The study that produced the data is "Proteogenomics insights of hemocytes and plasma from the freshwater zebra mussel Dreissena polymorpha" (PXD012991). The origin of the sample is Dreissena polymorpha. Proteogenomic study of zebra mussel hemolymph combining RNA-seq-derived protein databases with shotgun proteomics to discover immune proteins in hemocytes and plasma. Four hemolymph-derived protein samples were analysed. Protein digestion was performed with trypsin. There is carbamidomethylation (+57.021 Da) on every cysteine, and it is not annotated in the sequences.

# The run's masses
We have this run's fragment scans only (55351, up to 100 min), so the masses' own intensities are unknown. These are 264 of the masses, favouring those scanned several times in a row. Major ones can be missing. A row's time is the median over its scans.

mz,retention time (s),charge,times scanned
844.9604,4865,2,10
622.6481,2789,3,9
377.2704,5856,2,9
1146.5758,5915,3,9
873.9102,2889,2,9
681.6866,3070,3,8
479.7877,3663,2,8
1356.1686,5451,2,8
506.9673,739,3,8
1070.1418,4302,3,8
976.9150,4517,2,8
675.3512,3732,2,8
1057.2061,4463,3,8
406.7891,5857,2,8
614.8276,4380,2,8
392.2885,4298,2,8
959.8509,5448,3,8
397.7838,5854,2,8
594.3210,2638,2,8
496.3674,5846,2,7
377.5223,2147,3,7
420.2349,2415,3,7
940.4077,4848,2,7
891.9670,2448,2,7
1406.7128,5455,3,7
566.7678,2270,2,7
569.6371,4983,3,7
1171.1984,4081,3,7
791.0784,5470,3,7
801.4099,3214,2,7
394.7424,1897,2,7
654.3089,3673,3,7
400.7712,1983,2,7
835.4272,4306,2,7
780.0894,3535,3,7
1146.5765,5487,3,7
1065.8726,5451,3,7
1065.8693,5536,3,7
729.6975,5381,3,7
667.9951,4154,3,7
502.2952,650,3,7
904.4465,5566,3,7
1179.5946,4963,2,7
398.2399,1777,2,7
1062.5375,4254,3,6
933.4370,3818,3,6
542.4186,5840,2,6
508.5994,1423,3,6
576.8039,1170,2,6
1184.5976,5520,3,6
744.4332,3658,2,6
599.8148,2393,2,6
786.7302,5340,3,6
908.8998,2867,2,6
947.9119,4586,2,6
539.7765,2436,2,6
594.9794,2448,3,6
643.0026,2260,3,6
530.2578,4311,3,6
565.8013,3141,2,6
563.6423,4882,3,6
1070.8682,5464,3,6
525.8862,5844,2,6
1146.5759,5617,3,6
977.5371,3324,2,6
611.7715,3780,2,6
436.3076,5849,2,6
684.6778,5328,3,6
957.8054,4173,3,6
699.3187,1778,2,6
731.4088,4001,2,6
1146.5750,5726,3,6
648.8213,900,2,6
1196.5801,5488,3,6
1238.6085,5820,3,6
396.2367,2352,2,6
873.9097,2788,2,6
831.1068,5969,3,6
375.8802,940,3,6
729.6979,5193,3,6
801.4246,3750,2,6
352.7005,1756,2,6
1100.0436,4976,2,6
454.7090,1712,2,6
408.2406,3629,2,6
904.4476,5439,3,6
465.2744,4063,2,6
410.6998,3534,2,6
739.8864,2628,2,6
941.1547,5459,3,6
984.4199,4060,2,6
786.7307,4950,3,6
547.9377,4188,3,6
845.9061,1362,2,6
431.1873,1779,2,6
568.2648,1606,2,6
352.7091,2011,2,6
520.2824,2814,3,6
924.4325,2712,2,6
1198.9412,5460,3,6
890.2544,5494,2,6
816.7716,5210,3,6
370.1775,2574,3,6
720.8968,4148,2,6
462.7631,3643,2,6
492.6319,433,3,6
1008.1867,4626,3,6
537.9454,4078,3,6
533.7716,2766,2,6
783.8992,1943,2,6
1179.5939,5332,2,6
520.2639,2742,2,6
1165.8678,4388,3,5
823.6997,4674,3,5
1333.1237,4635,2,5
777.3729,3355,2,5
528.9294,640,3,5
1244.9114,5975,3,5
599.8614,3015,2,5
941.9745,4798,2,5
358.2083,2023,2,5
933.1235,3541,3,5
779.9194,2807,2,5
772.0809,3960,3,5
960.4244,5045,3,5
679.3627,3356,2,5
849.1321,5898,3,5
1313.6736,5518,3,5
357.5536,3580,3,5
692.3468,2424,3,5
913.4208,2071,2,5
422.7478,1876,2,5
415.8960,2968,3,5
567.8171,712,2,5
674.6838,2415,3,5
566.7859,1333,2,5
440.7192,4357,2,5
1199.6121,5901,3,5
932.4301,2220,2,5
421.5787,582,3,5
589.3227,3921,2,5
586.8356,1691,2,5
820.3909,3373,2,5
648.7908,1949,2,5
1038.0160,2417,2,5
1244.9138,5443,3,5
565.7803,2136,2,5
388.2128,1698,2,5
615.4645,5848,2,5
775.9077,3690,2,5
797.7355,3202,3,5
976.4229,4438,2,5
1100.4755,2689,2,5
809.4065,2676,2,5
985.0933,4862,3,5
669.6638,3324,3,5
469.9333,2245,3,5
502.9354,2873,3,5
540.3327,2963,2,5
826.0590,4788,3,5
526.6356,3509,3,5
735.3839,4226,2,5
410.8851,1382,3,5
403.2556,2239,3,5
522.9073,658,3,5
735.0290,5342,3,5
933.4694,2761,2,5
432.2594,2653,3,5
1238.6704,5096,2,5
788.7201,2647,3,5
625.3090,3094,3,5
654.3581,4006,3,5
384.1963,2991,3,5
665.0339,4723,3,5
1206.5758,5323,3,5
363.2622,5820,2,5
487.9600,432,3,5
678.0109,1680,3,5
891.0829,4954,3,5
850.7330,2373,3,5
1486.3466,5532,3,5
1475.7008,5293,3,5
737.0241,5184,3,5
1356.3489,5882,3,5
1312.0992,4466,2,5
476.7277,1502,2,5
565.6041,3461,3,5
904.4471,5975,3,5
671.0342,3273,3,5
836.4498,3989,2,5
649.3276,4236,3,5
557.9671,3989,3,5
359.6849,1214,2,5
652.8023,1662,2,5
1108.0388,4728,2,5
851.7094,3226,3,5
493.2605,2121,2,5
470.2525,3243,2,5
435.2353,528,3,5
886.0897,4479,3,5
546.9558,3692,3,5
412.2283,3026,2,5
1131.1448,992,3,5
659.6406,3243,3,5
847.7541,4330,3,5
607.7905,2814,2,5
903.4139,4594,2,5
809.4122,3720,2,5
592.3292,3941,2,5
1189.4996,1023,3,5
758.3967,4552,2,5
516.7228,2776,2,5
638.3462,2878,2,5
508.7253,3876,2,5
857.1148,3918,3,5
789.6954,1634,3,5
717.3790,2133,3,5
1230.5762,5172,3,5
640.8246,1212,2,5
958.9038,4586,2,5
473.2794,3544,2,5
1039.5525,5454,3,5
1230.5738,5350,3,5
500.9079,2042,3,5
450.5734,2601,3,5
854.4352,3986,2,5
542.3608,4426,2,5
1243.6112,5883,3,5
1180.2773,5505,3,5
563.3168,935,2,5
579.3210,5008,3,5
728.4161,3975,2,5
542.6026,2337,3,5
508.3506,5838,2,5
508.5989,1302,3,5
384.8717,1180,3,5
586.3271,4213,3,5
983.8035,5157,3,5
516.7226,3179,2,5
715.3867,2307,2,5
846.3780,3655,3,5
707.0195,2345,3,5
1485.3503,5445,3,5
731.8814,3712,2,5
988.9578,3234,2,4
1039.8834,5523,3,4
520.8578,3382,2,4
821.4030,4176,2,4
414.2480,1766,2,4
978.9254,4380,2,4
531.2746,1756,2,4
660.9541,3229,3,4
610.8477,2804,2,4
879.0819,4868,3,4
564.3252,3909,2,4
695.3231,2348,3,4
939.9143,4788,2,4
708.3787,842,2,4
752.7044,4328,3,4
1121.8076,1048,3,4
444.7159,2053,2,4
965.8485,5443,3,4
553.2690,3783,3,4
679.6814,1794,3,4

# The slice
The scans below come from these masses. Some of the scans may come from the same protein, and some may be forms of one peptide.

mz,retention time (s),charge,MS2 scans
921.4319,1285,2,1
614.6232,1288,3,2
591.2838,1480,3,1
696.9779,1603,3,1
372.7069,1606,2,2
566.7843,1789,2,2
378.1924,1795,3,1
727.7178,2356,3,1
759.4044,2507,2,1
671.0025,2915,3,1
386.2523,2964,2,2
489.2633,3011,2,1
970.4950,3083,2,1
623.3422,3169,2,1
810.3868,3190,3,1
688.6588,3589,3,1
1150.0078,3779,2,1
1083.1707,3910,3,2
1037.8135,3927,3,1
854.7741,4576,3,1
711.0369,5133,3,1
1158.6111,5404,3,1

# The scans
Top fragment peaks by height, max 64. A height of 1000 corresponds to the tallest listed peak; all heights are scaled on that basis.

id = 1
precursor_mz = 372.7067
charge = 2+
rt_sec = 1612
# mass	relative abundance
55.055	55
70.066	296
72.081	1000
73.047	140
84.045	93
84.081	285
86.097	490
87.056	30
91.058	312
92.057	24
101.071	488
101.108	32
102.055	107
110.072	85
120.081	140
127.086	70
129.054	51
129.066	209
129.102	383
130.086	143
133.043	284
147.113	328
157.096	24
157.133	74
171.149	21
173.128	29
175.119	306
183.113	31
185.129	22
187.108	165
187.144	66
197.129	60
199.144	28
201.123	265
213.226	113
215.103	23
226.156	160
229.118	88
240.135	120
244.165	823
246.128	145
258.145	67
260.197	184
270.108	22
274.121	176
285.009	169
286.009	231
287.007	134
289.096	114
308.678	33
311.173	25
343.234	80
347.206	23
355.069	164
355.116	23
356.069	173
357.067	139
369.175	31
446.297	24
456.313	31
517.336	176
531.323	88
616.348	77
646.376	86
Annotated peaks: [(147.113, "y1"), (244.165, "y2"), (343.234, "y3"), (456.313, "y4"), (616.348, "y5"), (308.678, "y5++"), (129.066, "b2"), (289.096, "b3"), (129.102, "y1-H2O"), (130.086, "y1-NH3"), (226.156, "y2-H2O"), (101.071, "a2"), (197.129, "VP internal"), (246.128, "CL-CO internal"), (274.121, "CL internal"), (70.066, "immonium P"), (72.081, "immonium V"), (84.081, "immonium K-NH3"), (86.097, "immonium L/I"), (101.108, "immonium K"), (133.043, "immonium C(cam)")]
Peptide: GACLVPK [99%]

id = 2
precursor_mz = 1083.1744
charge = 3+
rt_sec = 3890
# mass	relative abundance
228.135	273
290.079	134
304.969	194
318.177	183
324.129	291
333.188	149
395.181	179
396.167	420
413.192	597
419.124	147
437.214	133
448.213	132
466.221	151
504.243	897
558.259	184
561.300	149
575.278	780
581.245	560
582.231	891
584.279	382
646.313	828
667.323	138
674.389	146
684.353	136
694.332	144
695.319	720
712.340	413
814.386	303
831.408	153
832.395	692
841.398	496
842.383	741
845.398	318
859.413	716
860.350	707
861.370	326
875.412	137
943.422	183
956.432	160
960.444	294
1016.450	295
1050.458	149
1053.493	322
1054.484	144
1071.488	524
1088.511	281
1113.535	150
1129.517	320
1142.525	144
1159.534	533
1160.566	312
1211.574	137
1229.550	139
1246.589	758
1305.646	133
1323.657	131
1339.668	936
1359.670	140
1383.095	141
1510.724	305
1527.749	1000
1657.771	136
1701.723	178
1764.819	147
Annotated peaks: [(318.177, "y3"), (504.243, "y5"), (575.278, "y6"), (646.313, "y7"), (832.395, "y8"), (960.444, "y9"), (1088.511, "y10"), (1159.534, "y11"), (1246.589, "y12"), (1359.670, "y13"), (1527.749, "y15"), (413.192, "b3"), (712.340, "b6"), (859.413, "b7"), (1071.488, "b9"), (558.259, "y6-NH3"), (814.386, "y8-H2O"), (943.422, "y9-NH3"), (1142.525, "y11-NH3"), (1229.550, "y12-NH3"), (1510.724, "y15-NH3"), (395.181, "b3-H2O"), (396.167, "b3-NH3"), (466.221, "b4-H2O"), (581.245, "b5-H2O"), (582.231, "b5-NH3"), (694.332, "b6-H2O"), (695.319, "b6-NH3"), (841.398, "b7-H2O"), (842.383, "b7-NH3"), (1053.493, "b9-H2O"), (1054.484, "b9-NH3"), (1701.723, "b14-NH3"), (831.408, "a7"), (290.079, "CE internal"), (324.129, "HAD internal"), (419.124, "CEE internal"), (437.214, "HADL internal")]
Peptide: QFHADLFPDTKCEEPALSAQQWAAGENGK with an M+2 precursor [99%]

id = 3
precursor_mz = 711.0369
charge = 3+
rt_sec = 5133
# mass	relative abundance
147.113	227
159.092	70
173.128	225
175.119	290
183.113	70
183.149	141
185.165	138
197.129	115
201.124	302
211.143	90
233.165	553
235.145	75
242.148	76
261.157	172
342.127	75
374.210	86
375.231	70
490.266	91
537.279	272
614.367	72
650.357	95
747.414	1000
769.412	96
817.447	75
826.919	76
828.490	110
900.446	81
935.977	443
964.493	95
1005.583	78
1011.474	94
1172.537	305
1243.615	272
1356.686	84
Annotated peaks: [(175.119, "y1"), (537.279, "y5"), (650.357, "y6"), (747.414, "y7"), (374.210, "y7++"), (826.919, "y17++"), (900.446, "y18++"), (935.977, "y19++"), (261.157, "b2"), (1172.537, "b12"), (233.165, "a2"), (183.149, "LP-CO internal"), (211.143, "LP internal")]
Peptide: FIAFDNGGGTLGVLPLGFTGR and a sodium ion in place of a proton (+21.982 Da), position not fixed by the fragments [40%]

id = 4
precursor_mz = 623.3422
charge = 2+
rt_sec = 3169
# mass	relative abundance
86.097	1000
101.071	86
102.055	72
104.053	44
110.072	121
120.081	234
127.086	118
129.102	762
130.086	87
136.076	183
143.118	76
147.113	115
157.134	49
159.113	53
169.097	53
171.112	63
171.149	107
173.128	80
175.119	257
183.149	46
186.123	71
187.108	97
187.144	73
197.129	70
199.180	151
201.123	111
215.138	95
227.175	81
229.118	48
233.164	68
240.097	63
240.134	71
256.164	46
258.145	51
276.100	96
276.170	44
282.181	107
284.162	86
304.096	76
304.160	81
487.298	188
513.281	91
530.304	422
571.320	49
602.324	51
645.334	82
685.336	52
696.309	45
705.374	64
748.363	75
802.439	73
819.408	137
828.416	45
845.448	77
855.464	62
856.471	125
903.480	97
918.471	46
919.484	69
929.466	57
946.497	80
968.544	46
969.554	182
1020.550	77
Annotated peaks: [(175.119, "y1"), (530.304, "y4"), (645.334, "y5"), (845.448, "y7"), (946.497, "y8"), (187.108, "b2"), (513.281, "y4-NH3"), (828.416, "y7-NH3"), (929.466, "y8-NH3"), (169.097, "b2-H2O"), (282.181, "b3-H2O"), (159.113, "a2"), (86.097, "immonium L/I")]
Peptide: VSLTSLDPSK[+43.0058]R [85%]

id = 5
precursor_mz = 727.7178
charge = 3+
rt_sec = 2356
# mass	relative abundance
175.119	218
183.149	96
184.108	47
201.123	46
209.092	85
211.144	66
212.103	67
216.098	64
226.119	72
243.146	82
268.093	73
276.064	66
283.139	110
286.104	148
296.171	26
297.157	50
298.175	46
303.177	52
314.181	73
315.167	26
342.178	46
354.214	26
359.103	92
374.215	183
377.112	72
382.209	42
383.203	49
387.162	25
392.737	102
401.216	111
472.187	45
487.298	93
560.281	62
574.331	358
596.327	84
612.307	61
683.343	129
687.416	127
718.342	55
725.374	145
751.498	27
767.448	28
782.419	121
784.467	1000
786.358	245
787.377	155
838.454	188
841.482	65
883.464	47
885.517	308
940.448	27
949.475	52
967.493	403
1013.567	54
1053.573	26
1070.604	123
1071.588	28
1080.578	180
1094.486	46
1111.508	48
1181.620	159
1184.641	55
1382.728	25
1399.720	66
Annotated peaks: [(175.119, "y1"), (303.177, "y2"), (374.215, "y3"), (487.298, "y4"), (574.331, "y5"), (687.416, "y6"), (784.467, "y7"), (392.737, "y7++"), (885.517, "y8"), (1013.567, "y9"), (1070.604, "y10"), (1184.641, "y11"), (1399.720, "y13"), (243.146, "b2"), (314.181, "b3"), (401.216, "b4"), (612.307, "b6"), (683.343, "b7"), (342.178, "b7++"), (782.419, "b8"), (883.464, "b9"), (767.448, "y7-NH3"), (1053.573, "y10-NH3"), (226.119, "b2-NH3"), (296.171, "b3-H2O"), (297.157, "b3-NH3"), (383.203, "b4-H2O"), (183.149, "PL-CO internal"), (184.108, "PN-CO internal"), (201.123, "VT internal"), (211.144, "PL internal"), (212.103, "PN internal"), (216.098, "TN internal"), (283.139, "PNA internal"), (298.175, "PLS internal"), (315.167, "VTN internal"), (382.209, "PNAV internal"), (387.162, "TNNG internal")]
Peptide: NKASPNAVTNNGQTPLSIAQR [99%]

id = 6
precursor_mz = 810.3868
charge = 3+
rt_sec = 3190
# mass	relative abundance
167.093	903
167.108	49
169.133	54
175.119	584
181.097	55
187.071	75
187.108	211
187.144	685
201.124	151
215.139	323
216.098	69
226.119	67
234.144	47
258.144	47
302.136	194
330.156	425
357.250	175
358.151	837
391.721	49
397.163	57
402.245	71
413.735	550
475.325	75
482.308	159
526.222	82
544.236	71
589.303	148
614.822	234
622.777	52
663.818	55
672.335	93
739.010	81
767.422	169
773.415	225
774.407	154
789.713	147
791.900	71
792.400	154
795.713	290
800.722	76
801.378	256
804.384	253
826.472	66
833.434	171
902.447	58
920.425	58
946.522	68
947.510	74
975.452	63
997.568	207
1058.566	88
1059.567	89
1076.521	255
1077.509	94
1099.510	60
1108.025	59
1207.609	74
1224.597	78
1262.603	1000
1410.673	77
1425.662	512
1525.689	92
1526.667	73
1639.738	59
Annotated peaks: [(475.325, "y4"), (833.434, "y7"), (946.522, "y8"), (1224.597, "y10"), (1410.673, "y12"), (1525.689, "y13"), (920.425, "y16++"), (187.108, "b2"), (302.136, "b3"), (975.452, "y17-H2O++")]
Peptide: SVDASQNSLDADDYINEDSLKK with an M+2 precursor [85%]

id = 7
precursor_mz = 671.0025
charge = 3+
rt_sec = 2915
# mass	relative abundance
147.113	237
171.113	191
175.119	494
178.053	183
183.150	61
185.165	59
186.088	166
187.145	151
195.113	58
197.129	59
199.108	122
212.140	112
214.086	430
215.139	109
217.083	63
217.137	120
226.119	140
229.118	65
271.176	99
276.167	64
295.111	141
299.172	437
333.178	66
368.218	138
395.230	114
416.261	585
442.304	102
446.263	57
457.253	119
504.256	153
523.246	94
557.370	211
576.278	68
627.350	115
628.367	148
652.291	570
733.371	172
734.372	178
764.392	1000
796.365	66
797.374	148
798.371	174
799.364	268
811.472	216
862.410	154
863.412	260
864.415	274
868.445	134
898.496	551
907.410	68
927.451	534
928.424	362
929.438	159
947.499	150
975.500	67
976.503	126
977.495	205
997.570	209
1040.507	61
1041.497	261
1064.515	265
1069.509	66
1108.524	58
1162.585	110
Annotated peaks: [(175.119, "y1"), (764.392, "y6"), (927.451, "y7"), (1064.515, "y8"), (868.445, "y15++"), (947.499, "b9"), (212.140, "b2-CH4SO"), (299.172, "b3-CH4SO")]
Peptide: M[+15.9949]KSEIGTALHYPSYLER [75%]

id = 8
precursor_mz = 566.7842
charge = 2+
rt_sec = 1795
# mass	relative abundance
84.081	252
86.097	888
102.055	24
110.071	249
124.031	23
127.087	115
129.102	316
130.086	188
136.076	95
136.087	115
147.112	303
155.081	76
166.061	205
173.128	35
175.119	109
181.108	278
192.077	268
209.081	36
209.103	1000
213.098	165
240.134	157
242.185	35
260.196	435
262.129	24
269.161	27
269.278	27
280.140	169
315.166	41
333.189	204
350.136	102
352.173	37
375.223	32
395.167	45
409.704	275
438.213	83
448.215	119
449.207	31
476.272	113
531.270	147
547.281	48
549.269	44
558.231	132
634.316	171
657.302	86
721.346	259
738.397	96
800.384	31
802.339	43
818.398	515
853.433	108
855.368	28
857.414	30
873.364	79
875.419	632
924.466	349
Annotated peaks: [(147.112, "y1"), (260.196, "y2"), (375.223, "y3"), (476.272, "y4"), (738.397, "y6"), (853.433, "y7"), (924.466, "y8"), (531.270, "y9++"), (209.103, "b2"), (280.140, "b3"), (395.167, "b4"), (558.231, "b5"), (657.302, "b6"), (873.364, "b8"), (129.102, "y1-H2O"), (130.086, "y1-NH3"), (242.185, "y2-H2O"), (262.129, "b3-H2O"), (855.368, "b8-H2O"), (181.108, "a2"), (350.136, "ADY internal"), (84.081, "immonium K-NH3"), (86.097, "immonium L/I"), (110.071, "immonium H"), (136.076, "immonium Y")]
Peptide: AHADYVTDLK [99%]
Apparently also in the isolation window: GSIGPSSVDSAR, 2+, precursor 566.78. Ions: y1 175.119, b4 315.166, y3 333.189, y4 448.215, y5 547.281, y6 634.316, y7 721.346, y8 818.398, y9 875.419

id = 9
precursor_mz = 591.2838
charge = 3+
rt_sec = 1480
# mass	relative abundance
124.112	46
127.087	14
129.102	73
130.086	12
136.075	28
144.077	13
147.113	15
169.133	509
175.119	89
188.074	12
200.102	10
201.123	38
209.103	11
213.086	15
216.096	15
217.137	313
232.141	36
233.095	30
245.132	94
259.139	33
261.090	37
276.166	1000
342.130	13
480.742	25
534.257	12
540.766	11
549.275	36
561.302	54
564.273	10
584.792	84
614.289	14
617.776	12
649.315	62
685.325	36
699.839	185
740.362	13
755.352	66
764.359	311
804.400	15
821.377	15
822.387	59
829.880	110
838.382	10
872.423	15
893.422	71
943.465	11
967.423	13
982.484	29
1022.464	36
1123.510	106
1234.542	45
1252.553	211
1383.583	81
Annotated peaks: [(175.119, "y1"), (276.166, "y2"), (561.302, "y5"), (480.742, "y9++"), (549.275, "y10++"), (584.792, "y11++"), (649.315, "y12++"), (699.839, "y13++"), (764.359, "y14++"), (829.880, "y15++"), (245.132, "b2"), (259.139, "y2-NH3"), (872.423, "y8-NH3"), (943.465, "y9-NH3"), (540.766, "y10-NH3++"), (755.352, "y14-H2O++"), (217.137, "a2"), (209.103, "AH internal"), (233.095, "ME-CO internal"), (261.090, "ME internal")]
Peptide: LMETEAHAGRDVADTR [99%]

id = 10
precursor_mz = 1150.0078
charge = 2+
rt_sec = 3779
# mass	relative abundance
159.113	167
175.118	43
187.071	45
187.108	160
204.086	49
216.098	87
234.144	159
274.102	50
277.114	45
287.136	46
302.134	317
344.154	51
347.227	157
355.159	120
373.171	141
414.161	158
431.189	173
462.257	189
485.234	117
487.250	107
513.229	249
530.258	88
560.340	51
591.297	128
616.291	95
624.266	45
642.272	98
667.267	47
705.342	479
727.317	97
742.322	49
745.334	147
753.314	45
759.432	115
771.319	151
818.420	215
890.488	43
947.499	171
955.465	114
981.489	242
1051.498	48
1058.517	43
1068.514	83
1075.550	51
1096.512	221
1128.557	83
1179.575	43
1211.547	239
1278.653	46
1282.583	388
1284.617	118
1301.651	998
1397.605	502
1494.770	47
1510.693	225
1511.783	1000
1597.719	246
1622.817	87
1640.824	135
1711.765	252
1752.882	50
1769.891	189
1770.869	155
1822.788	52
Annotated peaks: [(347.227, "y3"), (462.257, "y4"), (591.297, "y5"), (705.342, "y6"), (818.420, "y7"), (981.489, "y8"), (1096.512, "y9"), (1211.547, "y10"), (1282.583, "y11"), (1397.605, "y12"), (1510.693, "y13"), (1597.719, "y14"), (1711.765, "y15"), (187.108, "b2"), (302.134, "b3"), (373.171, "b4"), (1822.788, "y16-NH3"), (355.159, "b4-H2O"), (771.319, "b8-H2O"), (159.113, "a2"), (187.071, "DA internal"), (216.098, "SQ internal"), (274.102, "DAS internal"), (287.136, "ASQ internal")]
Peptide: SVDASQNSLDADDYINEDSLK [90%]

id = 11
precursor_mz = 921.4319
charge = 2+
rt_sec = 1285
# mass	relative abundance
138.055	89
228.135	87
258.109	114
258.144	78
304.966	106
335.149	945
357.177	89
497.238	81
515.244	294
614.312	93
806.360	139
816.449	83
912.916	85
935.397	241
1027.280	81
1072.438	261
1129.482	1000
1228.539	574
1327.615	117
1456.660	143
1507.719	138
Annotated peaks: [(335.149, "y2"), (806.360, "y6"), (935.397, "y7"), (1129.482, "y9"), (1228.539, "y10"), (1327.615, "y11"), (1456.660, "y12"), (258.144, "b3"), (515.244, "b5"), (614.312, "b6"), (1507.719, "b14"), (497.238, "b5-H2O"), (912.916, "p-NH3++"), (228.135, "VQ internal"), (258.109, "QE internal"), (357.177, "VQE internal")]
Peptide: SAVQEVVGHENNKDCR [99%]

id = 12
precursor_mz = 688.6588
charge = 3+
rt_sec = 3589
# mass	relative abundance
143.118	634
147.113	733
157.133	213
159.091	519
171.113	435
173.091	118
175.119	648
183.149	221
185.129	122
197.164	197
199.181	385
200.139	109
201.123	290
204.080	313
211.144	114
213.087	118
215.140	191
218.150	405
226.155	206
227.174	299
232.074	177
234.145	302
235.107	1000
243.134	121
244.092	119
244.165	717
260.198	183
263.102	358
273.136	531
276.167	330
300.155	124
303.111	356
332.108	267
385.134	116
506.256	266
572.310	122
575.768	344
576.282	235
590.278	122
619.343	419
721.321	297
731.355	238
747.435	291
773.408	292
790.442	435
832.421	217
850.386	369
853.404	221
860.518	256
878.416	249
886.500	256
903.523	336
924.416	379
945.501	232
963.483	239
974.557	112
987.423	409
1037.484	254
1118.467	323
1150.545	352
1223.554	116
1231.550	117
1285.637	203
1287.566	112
Annotated peaks: [(147.113, "y1"), (218.150, "y2"), (590.278, "y5"), (721.321, "y6"), (987.423, "y8"), (1118.467, "y9"), (1231.550, "y10"), (832.421, "b7"), (945.501, "b8"), (200.139, "y2-H2O"), (201.123, "y2-NH3")]
Peptide: KLEEANFLMHEMENEAK with an M+1 precursor [90%]

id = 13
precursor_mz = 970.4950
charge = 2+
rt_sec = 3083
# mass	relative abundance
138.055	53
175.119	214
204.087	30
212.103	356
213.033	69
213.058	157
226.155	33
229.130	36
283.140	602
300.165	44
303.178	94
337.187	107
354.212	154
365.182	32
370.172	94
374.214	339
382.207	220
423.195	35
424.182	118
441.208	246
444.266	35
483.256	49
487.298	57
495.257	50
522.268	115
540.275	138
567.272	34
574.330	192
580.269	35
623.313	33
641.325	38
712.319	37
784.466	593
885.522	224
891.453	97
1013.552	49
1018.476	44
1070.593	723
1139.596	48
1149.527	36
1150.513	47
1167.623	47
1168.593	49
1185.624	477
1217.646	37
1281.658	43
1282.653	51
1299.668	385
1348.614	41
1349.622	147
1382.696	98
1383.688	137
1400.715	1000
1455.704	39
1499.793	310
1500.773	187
Compared with scan 5, the neutral mass is about 241.16 Da lighter. The peaks in common include that scan's y1, y2, y3, y4, y5, y7, y8 and y10.
Annotated peaks: [(175.119, "y1"), (303.178, "y2"), (374.214, "y3"), (487.298, "y4"), (574.330, "y5"), (784.466, "y7"), (885.522, "y8"), (1070.593, "y10"), (1185.624, "y11"), (1299.668, "y12"), (1400.715, "y13"), (1499.793, "y14"), (891.453, "y17++"), (370.172, "b4"), (441.208, "b5"), (540.275, "b6"), (641.325, "b7"), (1168.593, "y11-NH3"), (1281.658, "y12-H2O"), (1382.696, "y13-H2O"), (1383.688, "y13-NH3"), (423.195, "b5-H2O"), (424.182, "b5-NH3"), (522.268, "b6-H2O"), (623.313, "b7-H2O"), (1349.622, "b14-NH3"), (212.103, "PN internal"), (283.140, "PNA internal"), (382.207, "PNAV internal"), (483.256, "PNAVT internal"), (1282.653, "y12-H2O isotope")]
Peptide: ASPNAVTNN[+0.9840]GQTPLSIAQR [99%]

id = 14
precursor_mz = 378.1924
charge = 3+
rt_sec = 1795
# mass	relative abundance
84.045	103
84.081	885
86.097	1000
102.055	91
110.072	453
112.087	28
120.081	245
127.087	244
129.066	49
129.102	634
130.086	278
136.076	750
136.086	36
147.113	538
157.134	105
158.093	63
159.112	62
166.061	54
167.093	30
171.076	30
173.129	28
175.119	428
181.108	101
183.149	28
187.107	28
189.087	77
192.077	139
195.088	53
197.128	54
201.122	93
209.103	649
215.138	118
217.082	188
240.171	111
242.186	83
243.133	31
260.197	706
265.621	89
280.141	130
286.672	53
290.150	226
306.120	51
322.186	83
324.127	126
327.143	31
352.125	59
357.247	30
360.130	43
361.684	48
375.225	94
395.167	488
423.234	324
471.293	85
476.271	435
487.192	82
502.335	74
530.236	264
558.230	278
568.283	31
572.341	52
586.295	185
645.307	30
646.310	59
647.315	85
The same neutral mass as scan 8, at another charge and at about the same time. The peaks in common include scan 8's b2, b3, b4, b5, y1, y2, y3 and y4.
Annotated peaks: [(147.113, "y1"), (260.197, "y2"), (375.225, "y3"), (476.271, "y4"), (209.103, "b2"), (280.141, "b3"), (395.167, "b4"), (558.230, "b5"), (129.102, "y1-H2O"), (130.086, "y1-NH3"), (242.186, "y2-H2O"), (181.108, "a2"), (530.236, "a5"), (173.129, "VT-CO internal"), (189.087, "TD-CO internal"), (201.122, "VT internal"), (217.082, "TD internal"), (324.127, "HAD internal"), (487.192, "HADY internal"), (84.081, "immonium K-NH3"), (86.097, "immonium L/I"), (110.072, "immonium H"), (136.076, "immonium Y")]
Peptide: AHADYVTDLK [99%]

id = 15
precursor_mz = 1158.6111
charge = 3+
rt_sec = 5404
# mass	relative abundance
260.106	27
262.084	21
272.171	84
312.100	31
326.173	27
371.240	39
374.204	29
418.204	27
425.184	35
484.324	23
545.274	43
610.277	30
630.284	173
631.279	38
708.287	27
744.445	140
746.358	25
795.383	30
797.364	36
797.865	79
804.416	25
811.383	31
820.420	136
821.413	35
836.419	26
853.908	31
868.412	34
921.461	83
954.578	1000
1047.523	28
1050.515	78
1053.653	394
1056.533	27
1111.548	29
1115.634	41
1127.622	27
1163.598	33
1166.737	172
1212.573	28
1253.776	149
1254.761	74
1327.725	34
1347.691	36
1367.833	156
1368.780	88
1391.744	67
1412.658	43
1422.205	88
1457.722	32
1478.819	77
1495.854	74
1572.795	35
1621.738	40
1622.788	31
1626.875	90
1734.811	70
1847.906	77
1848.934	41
Annotated peaks: [(272.171, "y2"), (371.240, "y3"), (484.324, "y4"), (744.445, "y6"), (954.578, "y8"), (1053.653, "y9"), (1166.737, "y10"), (1253.776, "y11"), (1495.854, "y13"), (1626.875, "y14"), (1391.744, "y24++"), (545.274, "b5"), (1621.738, "b14"), (811.383, "b14++"), (1734.811, "b15"), (1847.906, "b16"), (1478.819, "y13-NH3"), (260.106, "MQ internal"), (262.084, "M[+15.9949]N internal")]
Peptide: LAM[+15.9949]NVM[+15.9949]EGEVDRLMLLMQNSIVPLPYIVPR [85%]; alternatively LAM[+15.9949]NVMEGEVDRLM[+15.9949]LLMQNSIVPLPYIVPR [5%]
The fragments leave the site open.

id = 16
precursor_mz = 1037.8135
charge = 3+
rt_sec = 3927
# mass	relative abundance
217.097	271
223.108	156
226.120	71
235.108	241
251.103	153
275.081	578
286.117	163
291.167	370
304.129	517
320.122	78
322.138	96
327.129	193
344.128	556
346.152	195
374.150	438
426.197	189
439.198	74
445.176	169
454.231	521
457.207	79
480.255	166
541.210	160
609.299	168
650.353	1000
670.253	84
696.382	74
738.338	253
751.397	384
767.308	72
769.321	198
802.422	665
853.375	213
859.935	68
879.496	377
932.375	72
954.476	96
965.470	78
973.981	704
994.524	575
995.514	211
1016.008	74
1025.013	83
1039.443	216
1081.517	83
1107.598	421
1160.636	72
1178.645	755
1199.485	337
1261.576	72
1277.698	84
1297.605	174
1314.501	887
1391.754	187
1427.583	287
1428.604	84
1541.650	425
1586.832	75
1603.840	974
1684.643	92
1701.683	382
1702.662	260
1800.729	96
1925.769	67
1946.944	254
Annotated peaks: [(291.167, "y3"), (454.231, "y4"), (650.353, "y6"), (751.397, "y7"), (879.496, "y8"), (994.524, "y9"), (1107.598, "y10"), (1178.645, "y11"), (1277.698, "y12"), (1391.754, "y13"), (696.382, "y13++"), (1603.840, "y15"), (802.422, "y15++"), (859.935, "y16++"), (1946.944, "y18"), (973.981, "y18++"), (1081.517, "y20++"), (235.108, "b2"), (322.138, "b3"), (1160.636, "y11-H2O"), (965.470, "y18-NH3++"), (217.097, "b2-H2O"), (304.129, "b3-H2O"), (932.375, "b9-H2O"), (1702.662, "b16-H2O"), (223.108, "SY-CO internal"), (251.103, "SY internal"), (327.129, "PDN internal"), (344.128, "PMD internal"), (426.197, "PDNV internal"), (445.176, "TPMD internal"), (670.253, "PMDPDN internal")]
Peptide: FSSYSGSSFNTPMDPDNVAIDKTPVYSGK [99%]

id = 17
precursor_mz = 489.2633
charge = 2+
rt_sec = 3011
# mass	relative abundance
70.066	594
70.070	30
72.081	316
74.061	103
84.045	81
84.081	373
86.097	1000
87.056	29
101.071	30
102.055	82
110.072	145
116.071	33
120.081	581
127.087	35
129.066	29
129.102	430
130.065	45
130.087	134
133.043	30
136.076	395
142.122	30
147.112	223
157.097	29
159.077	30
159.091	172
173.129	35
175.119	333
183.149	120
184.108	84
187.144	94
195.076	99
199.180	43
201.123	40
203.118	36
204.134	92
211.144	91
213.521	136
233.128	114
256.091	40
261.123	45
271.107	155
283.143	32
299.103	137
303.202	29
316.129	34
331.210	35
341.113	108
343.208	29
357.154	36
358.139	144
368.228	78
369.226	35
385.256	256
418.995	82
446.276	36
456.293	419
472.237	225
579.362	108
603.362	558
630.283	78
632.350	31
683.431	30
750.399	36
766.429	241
Annotated peaks: [(175.119, "y1"), (385.256, "y3"), (456.293, "y4"), (603.362, "y5"), (766.429, "y6"), (368.228, "y3-NH3"), (195.076, "b2-NH3"), (357.154, "b3-H2O"), (358.139, "b3-NH3"), (87.056, "a1"), (184.108, "a2"), (183.149, "PI-CO internal"), (211.144, "PI internal"), (233.128, "PY-CO internal"), (261.123, "PY internal"), (70.066, "immonium P"), (86.097, "immonium L/I"), (120.081, "immonium F"), (136.076, "immonium Y")]
Peptide: NPYFAPIR [98%]

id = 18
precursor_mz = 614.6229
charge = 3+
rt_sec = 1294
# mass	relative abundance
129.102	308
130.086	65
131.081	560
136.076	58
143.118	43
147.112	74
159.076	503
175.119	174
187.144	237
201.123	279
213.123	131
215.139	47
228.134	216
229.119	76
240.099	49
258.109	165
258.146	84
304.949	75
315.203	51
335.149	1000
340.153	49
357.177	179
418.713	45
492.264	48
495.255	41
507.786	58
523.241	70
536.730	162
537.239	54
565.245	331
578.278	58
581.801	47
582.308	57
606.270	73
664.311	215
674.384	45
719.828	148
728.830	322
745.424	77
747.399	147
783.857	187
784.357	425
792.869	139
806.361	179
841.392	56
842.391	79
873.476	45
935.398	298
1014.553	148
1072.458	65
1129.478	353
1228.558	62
Same neutral mass as scan 11, in a different charge state and at about the same time. The peaks in common include that scan's b3, y2, y6, y7, y9 and y10.
Annotated peaks: [(175.119, "y1"), (335.149, "y2"), (578.278, "y4"), (806.361, "y6"), (935.398, "y7"), (1072.458, "y8"), (536.730, "y8++"), (1129.478, "y9"), (565.245, "y9++"), (1228.558, "y10"), (664.311, "y11++"), (728.830, "y12++"), (792.869, "y13++"), (842.391, "y14++"), (159.076, "b2"), (258.146, "b3"), (606.270, "y10-NH3++"), (719.828, "y12-H2O++"), (783.857, "y13-H2O++"), (784.357, "y13-NH3++"), (131.081, "a2"), (201.123, "EV-CO internal"), (228.134, "VQ internal"), (229.119, "EV internal"), (240.099, "QE-H2O internal"), (258.109, "QE internal"), (357.177, "VQE internal")]
Peptide: SAVQEVVGHENNKDCR [99%]

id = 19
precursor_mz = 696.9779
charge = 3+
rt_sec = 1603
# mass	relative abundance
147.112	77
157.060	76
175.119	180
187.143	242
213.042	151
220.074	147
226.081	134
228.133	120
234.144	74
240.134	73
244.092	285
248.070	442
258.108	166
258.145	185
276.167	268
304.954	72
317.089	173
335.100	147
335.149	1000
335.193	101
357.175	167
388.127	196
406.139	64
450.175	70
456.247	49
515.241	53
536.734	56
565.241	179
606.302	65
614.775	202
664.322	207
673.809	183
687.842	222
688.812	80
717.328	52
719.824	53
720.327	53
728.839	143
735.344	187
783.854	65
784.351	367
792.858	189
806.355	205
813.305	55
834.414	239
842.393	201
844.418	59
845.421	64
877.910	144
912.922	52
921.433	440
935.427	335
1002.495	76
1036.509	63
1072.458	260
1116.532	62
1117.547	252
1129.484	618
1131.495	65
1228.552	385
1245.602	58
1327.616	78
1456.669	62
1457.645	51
Against scan 11, this peptide measures about 247.06 Da heavier. Recurring here: scan 11's y2, y6, y9, y10, y11 and y12.
Annotated peaks: [(175.119, "y1"), (335.149, "y2"), (450.175, "y3"), (806.355, "y6"), (1072.458, "y8"), (536.734, "y8++"), (1129.484, "y9"), (565.241, "y9++"), (1228.552, "y10"), (614.775, "y10++"), (1327.616, "y11"), (664.322, "y11++"), (1456.669, "y12"), (728.839, "y12++"), (792.858, "y13++"), (842.393, "y14++"), (877.910, "y15++"), (921.433, "y16++"), (248.070, "b2"), (335.100, "b3"), (406.139, "b4"), (719.824, "y12-H2O++"), (720.327, "y12-NH3++"), (783.854, "y13-H2O++"), (784.351, "y13-NH3++"), (912.922, "y16-NH3++"), (317.089, "b3-H2O"), (388.127, "b4-H2O"), (220.074, "a2"), (226.081, "EN-H2O internal"), (228.133, "VQ internal"), (240.134, "SAV-H2O internal"), (244.092, "EN internal"), (258.108, "QE internal"), (258.145, "SAV internal"), (357.175, "VQE internal"), (456.247, "VQEV internal")]
Peptide: SCSAVQEVVGHENNKDCR [99%]

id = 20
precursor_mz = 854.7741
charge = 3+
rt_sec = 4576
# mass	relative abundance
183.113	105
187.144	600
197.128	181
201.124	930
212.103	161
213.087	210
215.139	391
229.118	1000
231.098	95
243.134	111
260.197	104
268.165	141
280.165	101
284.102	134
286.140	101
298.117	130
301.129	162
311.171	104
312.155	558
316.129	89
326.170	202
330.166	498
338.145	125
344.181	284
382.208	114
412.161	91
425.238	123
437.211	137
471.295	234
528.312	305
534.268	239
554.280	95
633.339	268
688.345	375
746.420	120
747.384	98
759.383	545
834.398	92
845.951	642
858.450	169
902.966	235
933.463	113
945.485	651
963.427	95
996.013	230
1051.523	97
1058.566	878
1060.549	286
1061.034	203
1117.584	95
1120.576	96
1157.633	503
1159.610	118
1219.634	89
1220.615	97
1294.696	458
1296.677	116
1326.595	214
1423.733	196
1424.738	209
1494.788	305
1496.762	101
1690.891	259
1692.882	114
Annotated peaks: [(260.197, "y2"), (471.295, "y4"), (528.312, "y5"), (688.345, "y6"), (759.383, "y7"), (858.450, "y8"), (945.485, "y9"), (1058.566, "y10"), (1157.633, "y11"), (1294.696, "y12"), (1423.733, "y13"), (1494.788, "y14"), (1690.891, "y16"), (845.951, "y16++"), (902.966, "y17++"), (996.013, "y18++"), (229.118, "b2"), (330.166, "b3"), (312.155, "b3-H2O"), (425.238, "b4-H2O"), (554.280, "b5-H2O"), (201.124, "a2"), (187.144, "TL-CO internal"), (197.128, "PV internal"), (212.103, "NP internal"), (213.087, "ET-H2O internal"), (215.139, "TL internal"), (231.098, "ET internal"), (243.134, "LE internal"), (268.165, "PVA internal"), (298.117, "EW-H2O internal"), (301.129, "WN internal"), (311.171, "NPV internal"), (316.129, "EW internal"), (326.170, "ETL-H2O internal"), (338.145, "AEH internal"), (344.181, "ETL internal"), (382.208, "NPVA internal"), (437.211, "VAEH internal"), (534.268, "PVAEH internal"), (633.339, "PVAEHV internal"), (1424.738, "y13 isotope")]
Peptide: VETLEWNPVAEHVISVACGPNIK [99%]

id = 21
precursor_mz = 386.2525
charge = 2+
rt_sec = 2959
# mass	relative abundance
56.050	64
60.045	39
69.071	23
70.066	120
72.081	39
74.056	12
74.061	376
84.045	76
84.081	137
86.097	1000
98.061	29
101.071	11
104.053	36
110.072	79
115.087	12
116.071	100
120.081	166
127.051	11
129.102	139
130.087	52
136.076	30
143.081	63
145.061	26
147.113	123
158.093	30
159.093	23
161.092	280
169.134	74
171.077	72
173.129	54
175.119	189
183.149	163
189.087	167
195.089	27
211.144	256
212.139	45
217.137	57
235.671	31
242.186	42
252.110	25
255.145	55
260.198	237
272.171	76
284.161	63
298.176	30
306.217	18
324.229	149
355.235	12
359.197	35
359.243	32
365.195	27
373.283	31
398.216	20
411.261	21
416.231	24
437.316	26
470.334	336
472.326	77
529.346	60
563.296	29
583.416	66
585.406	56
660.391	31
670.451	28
Annotated peaks: [(147.113, "y1"), (260.198, "y2"), (373.283, "y3"), (470.334, "y4"), (235.671, "y4++"), (583.416, "y5"), (670.451, "y6"), (189.087, "b2"), (129.102, "y1-H2O"), (130.087, "y1-NH3"), (242.186, "y2-H2O"), (171.077, "b2-H2O"), (284.161, "b3-H2O"), (74.061, "a1"), (161.092, "a2"), (183.149, "LP-CO internal"), (211.144, "LP internal"), (298.176, "SLP internal"), (324.229, "LPI internal"), (411.261, "SLPI internal"), (437.316, "LPIL internal"), (60.045, "immonium S"), (70.066, "immonium P"), (84.081, "immonium K-NH3"), (86.097, "immonium L/I")]
Peptide: TSLPILK [95%]

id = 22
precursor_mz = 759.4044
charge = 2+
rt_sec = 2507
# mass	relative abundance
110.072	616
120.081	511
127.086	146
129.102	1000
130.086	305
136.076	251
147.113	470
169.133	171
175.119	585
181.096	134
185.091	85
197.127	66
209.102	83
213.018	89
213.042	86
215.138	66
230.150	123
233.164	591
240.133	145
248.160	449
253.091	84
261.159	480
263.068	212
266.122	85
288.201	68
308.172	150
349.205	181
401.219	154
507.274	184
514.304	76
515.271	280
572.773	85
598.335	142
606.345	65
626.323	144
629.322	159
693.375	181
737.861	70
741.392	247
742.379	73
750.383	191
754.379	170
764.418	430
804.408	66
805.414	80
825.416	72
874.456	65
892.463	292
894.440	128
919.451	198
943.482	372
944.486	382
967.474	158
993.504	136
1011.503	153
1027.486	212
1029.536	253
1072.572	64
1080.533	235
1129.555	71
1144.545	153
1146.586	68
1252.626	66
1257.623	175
Annotated peaks: [(147.113, "y1"), (248.160, "y2"), (349.205, "y3"), (507.274, "y5"), (606.345, "y6"), (693.375, "y7"), (764.418, "y8"), (892.463, "y9"), (1029.536, "y10"), (515.271, "y10++"), (1144.545, "y11"), (572.773, "y11++"), (1257.623, "y12"), (629.322, "y12++"), (261.159, "b2"), (626.323, "b5"), (754.379, "b6"), (825.416, "b7"), (129.102, "y1-H2O"), (130.086, "y1-NH3"), (230.150, "y2-H2O"), (874.456, "y9-H2O"), (1011.503, "y10-H2O"), (894.440, "b8-H2O"), (993.504, "b9-H2O"), (1080.533, "b10-H2O"), (1252.626, "b12-H2O"), (233.164, "a2"), (598.335, "a5"), (750.383, "p-H2O++"), (253.091, "DH internal"), (266.122, "HQ internal"), (110.072, "immonium H"), (120.081, "immonium F")]
Peptide: FLLDHQASVSATTK [99%]

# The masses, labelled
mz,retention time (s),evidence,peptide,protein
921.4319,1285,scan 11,SAVQEVVGHENNKDCR,Coronin (A0A9D4CR63)
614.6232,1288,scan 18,SAVQEVVGHENNKDCR,Coronin (A0A9D4CR63)
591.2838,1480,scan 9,LMETEAHAGRDVADTR,Ankyrin (A0A9D4RKC4)
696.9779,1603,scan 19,SCSAVQEVVGHENNKDCR,Coronin (A0A9D4CR63)
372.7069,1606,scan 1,GACLVPK,Coronin (A0A9D4CR63)
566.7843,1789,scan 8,AHADYVTDLK,Coronin (A0A9D4CR63)
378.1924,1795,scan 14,AHADYVTDLK,Coronin (A0A9D4CR63)
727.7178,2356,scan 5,NKASPNAVTNNGQTPLSIAQR,Ankyrin (A0A9D4RKC4)
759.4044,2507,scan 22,FLLDHQASVSATTK,Ankyrin (A0A9D4RKC4)
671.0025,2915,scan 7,M[+15.9949]KSEIGTALHYPSYLER (uncertain),"Ankyrin (A0A9D4RKC4), if the peptide is right"
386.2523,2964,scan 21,TSLPILK,Coronin (A0A9D4CR63)
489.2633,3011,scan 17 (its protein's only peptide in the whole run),NPYFAPIR,Adenylosuccinate lyase (A0A9D4LRW3) (rests on one peptide)
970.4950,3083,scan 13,ASPNAVTNN[+0.9840]GQTPLSIAQR,Ankyrin (A0A9D4RKC4)
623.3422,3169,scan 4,VSLTSLDPSK[+43.0058]R,Coronin (A0A9D4CR63)
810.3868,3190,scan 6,SVDASQNSLDADDYINEDSLKK with an M+2 precursor,Ankyrin (A0A9D4RKC4)
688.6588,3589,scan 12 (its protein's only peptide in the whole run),KLEEANFLMHEMENEAK with an M+1 precursor,t-SNARE coiled-coil homology domain-containing protein (A0A9D4L2Q6) (rests on one peptide)
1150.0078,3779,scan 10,SVDASQNSLDADDYINEDSLK,Ankyrin (A0A9D4RKC4)
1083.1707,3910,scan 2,QFHADLFPDTKCEEPALSAQQWAAGENGK with an M+2 precursor,Coronin (A0A9D4CR63)
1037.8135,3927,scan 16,FSSYSGSSFNTPMDPDNVAIDKTPVYSGK,Ankyrin (A0A9D4RKC4)
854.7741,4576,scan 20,VETLEWNPVAEHVISVACGPNIK,Coronin (A0A9D4CR63)
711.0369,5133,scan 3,"FIAFDNGGGTLGVLPLGFTGR and a sodium ion in place of a proton (+21.982 Da), position not fixed by the fragments (only a guess)","Coronin (A0A9D4CR63), if the peptide is right"
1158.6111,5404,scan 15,LAM[+15.9949]NVM[+15.9949]EGEVDRLMLLMQNSIVPLPYIVPR (site uncertain),Coronin (A0A9D4CR63)

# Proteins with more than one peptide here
- Scans 1, 2, 4, 8, 11, 14, 15, 18, 19, 20 and 21: 9 peptides of Coronin (DPMN_056136, A0A9D4CR63). These scans cover residues 69-85, 134-156, 205-222, 318-354 and 359-398 of its 429 residues. Scan 3 may belong here too.
- Scans 5, 6, 9, 10, 13, 16 and 22: 7 peptides of Ankyrin (DPMN_032706, A0A9D4RKC4). These scans cover residues 734-747, 771-791, 975-996, 1013-1028 and 1102-1130 of its 1138 residues. Scan 7 may belong here too.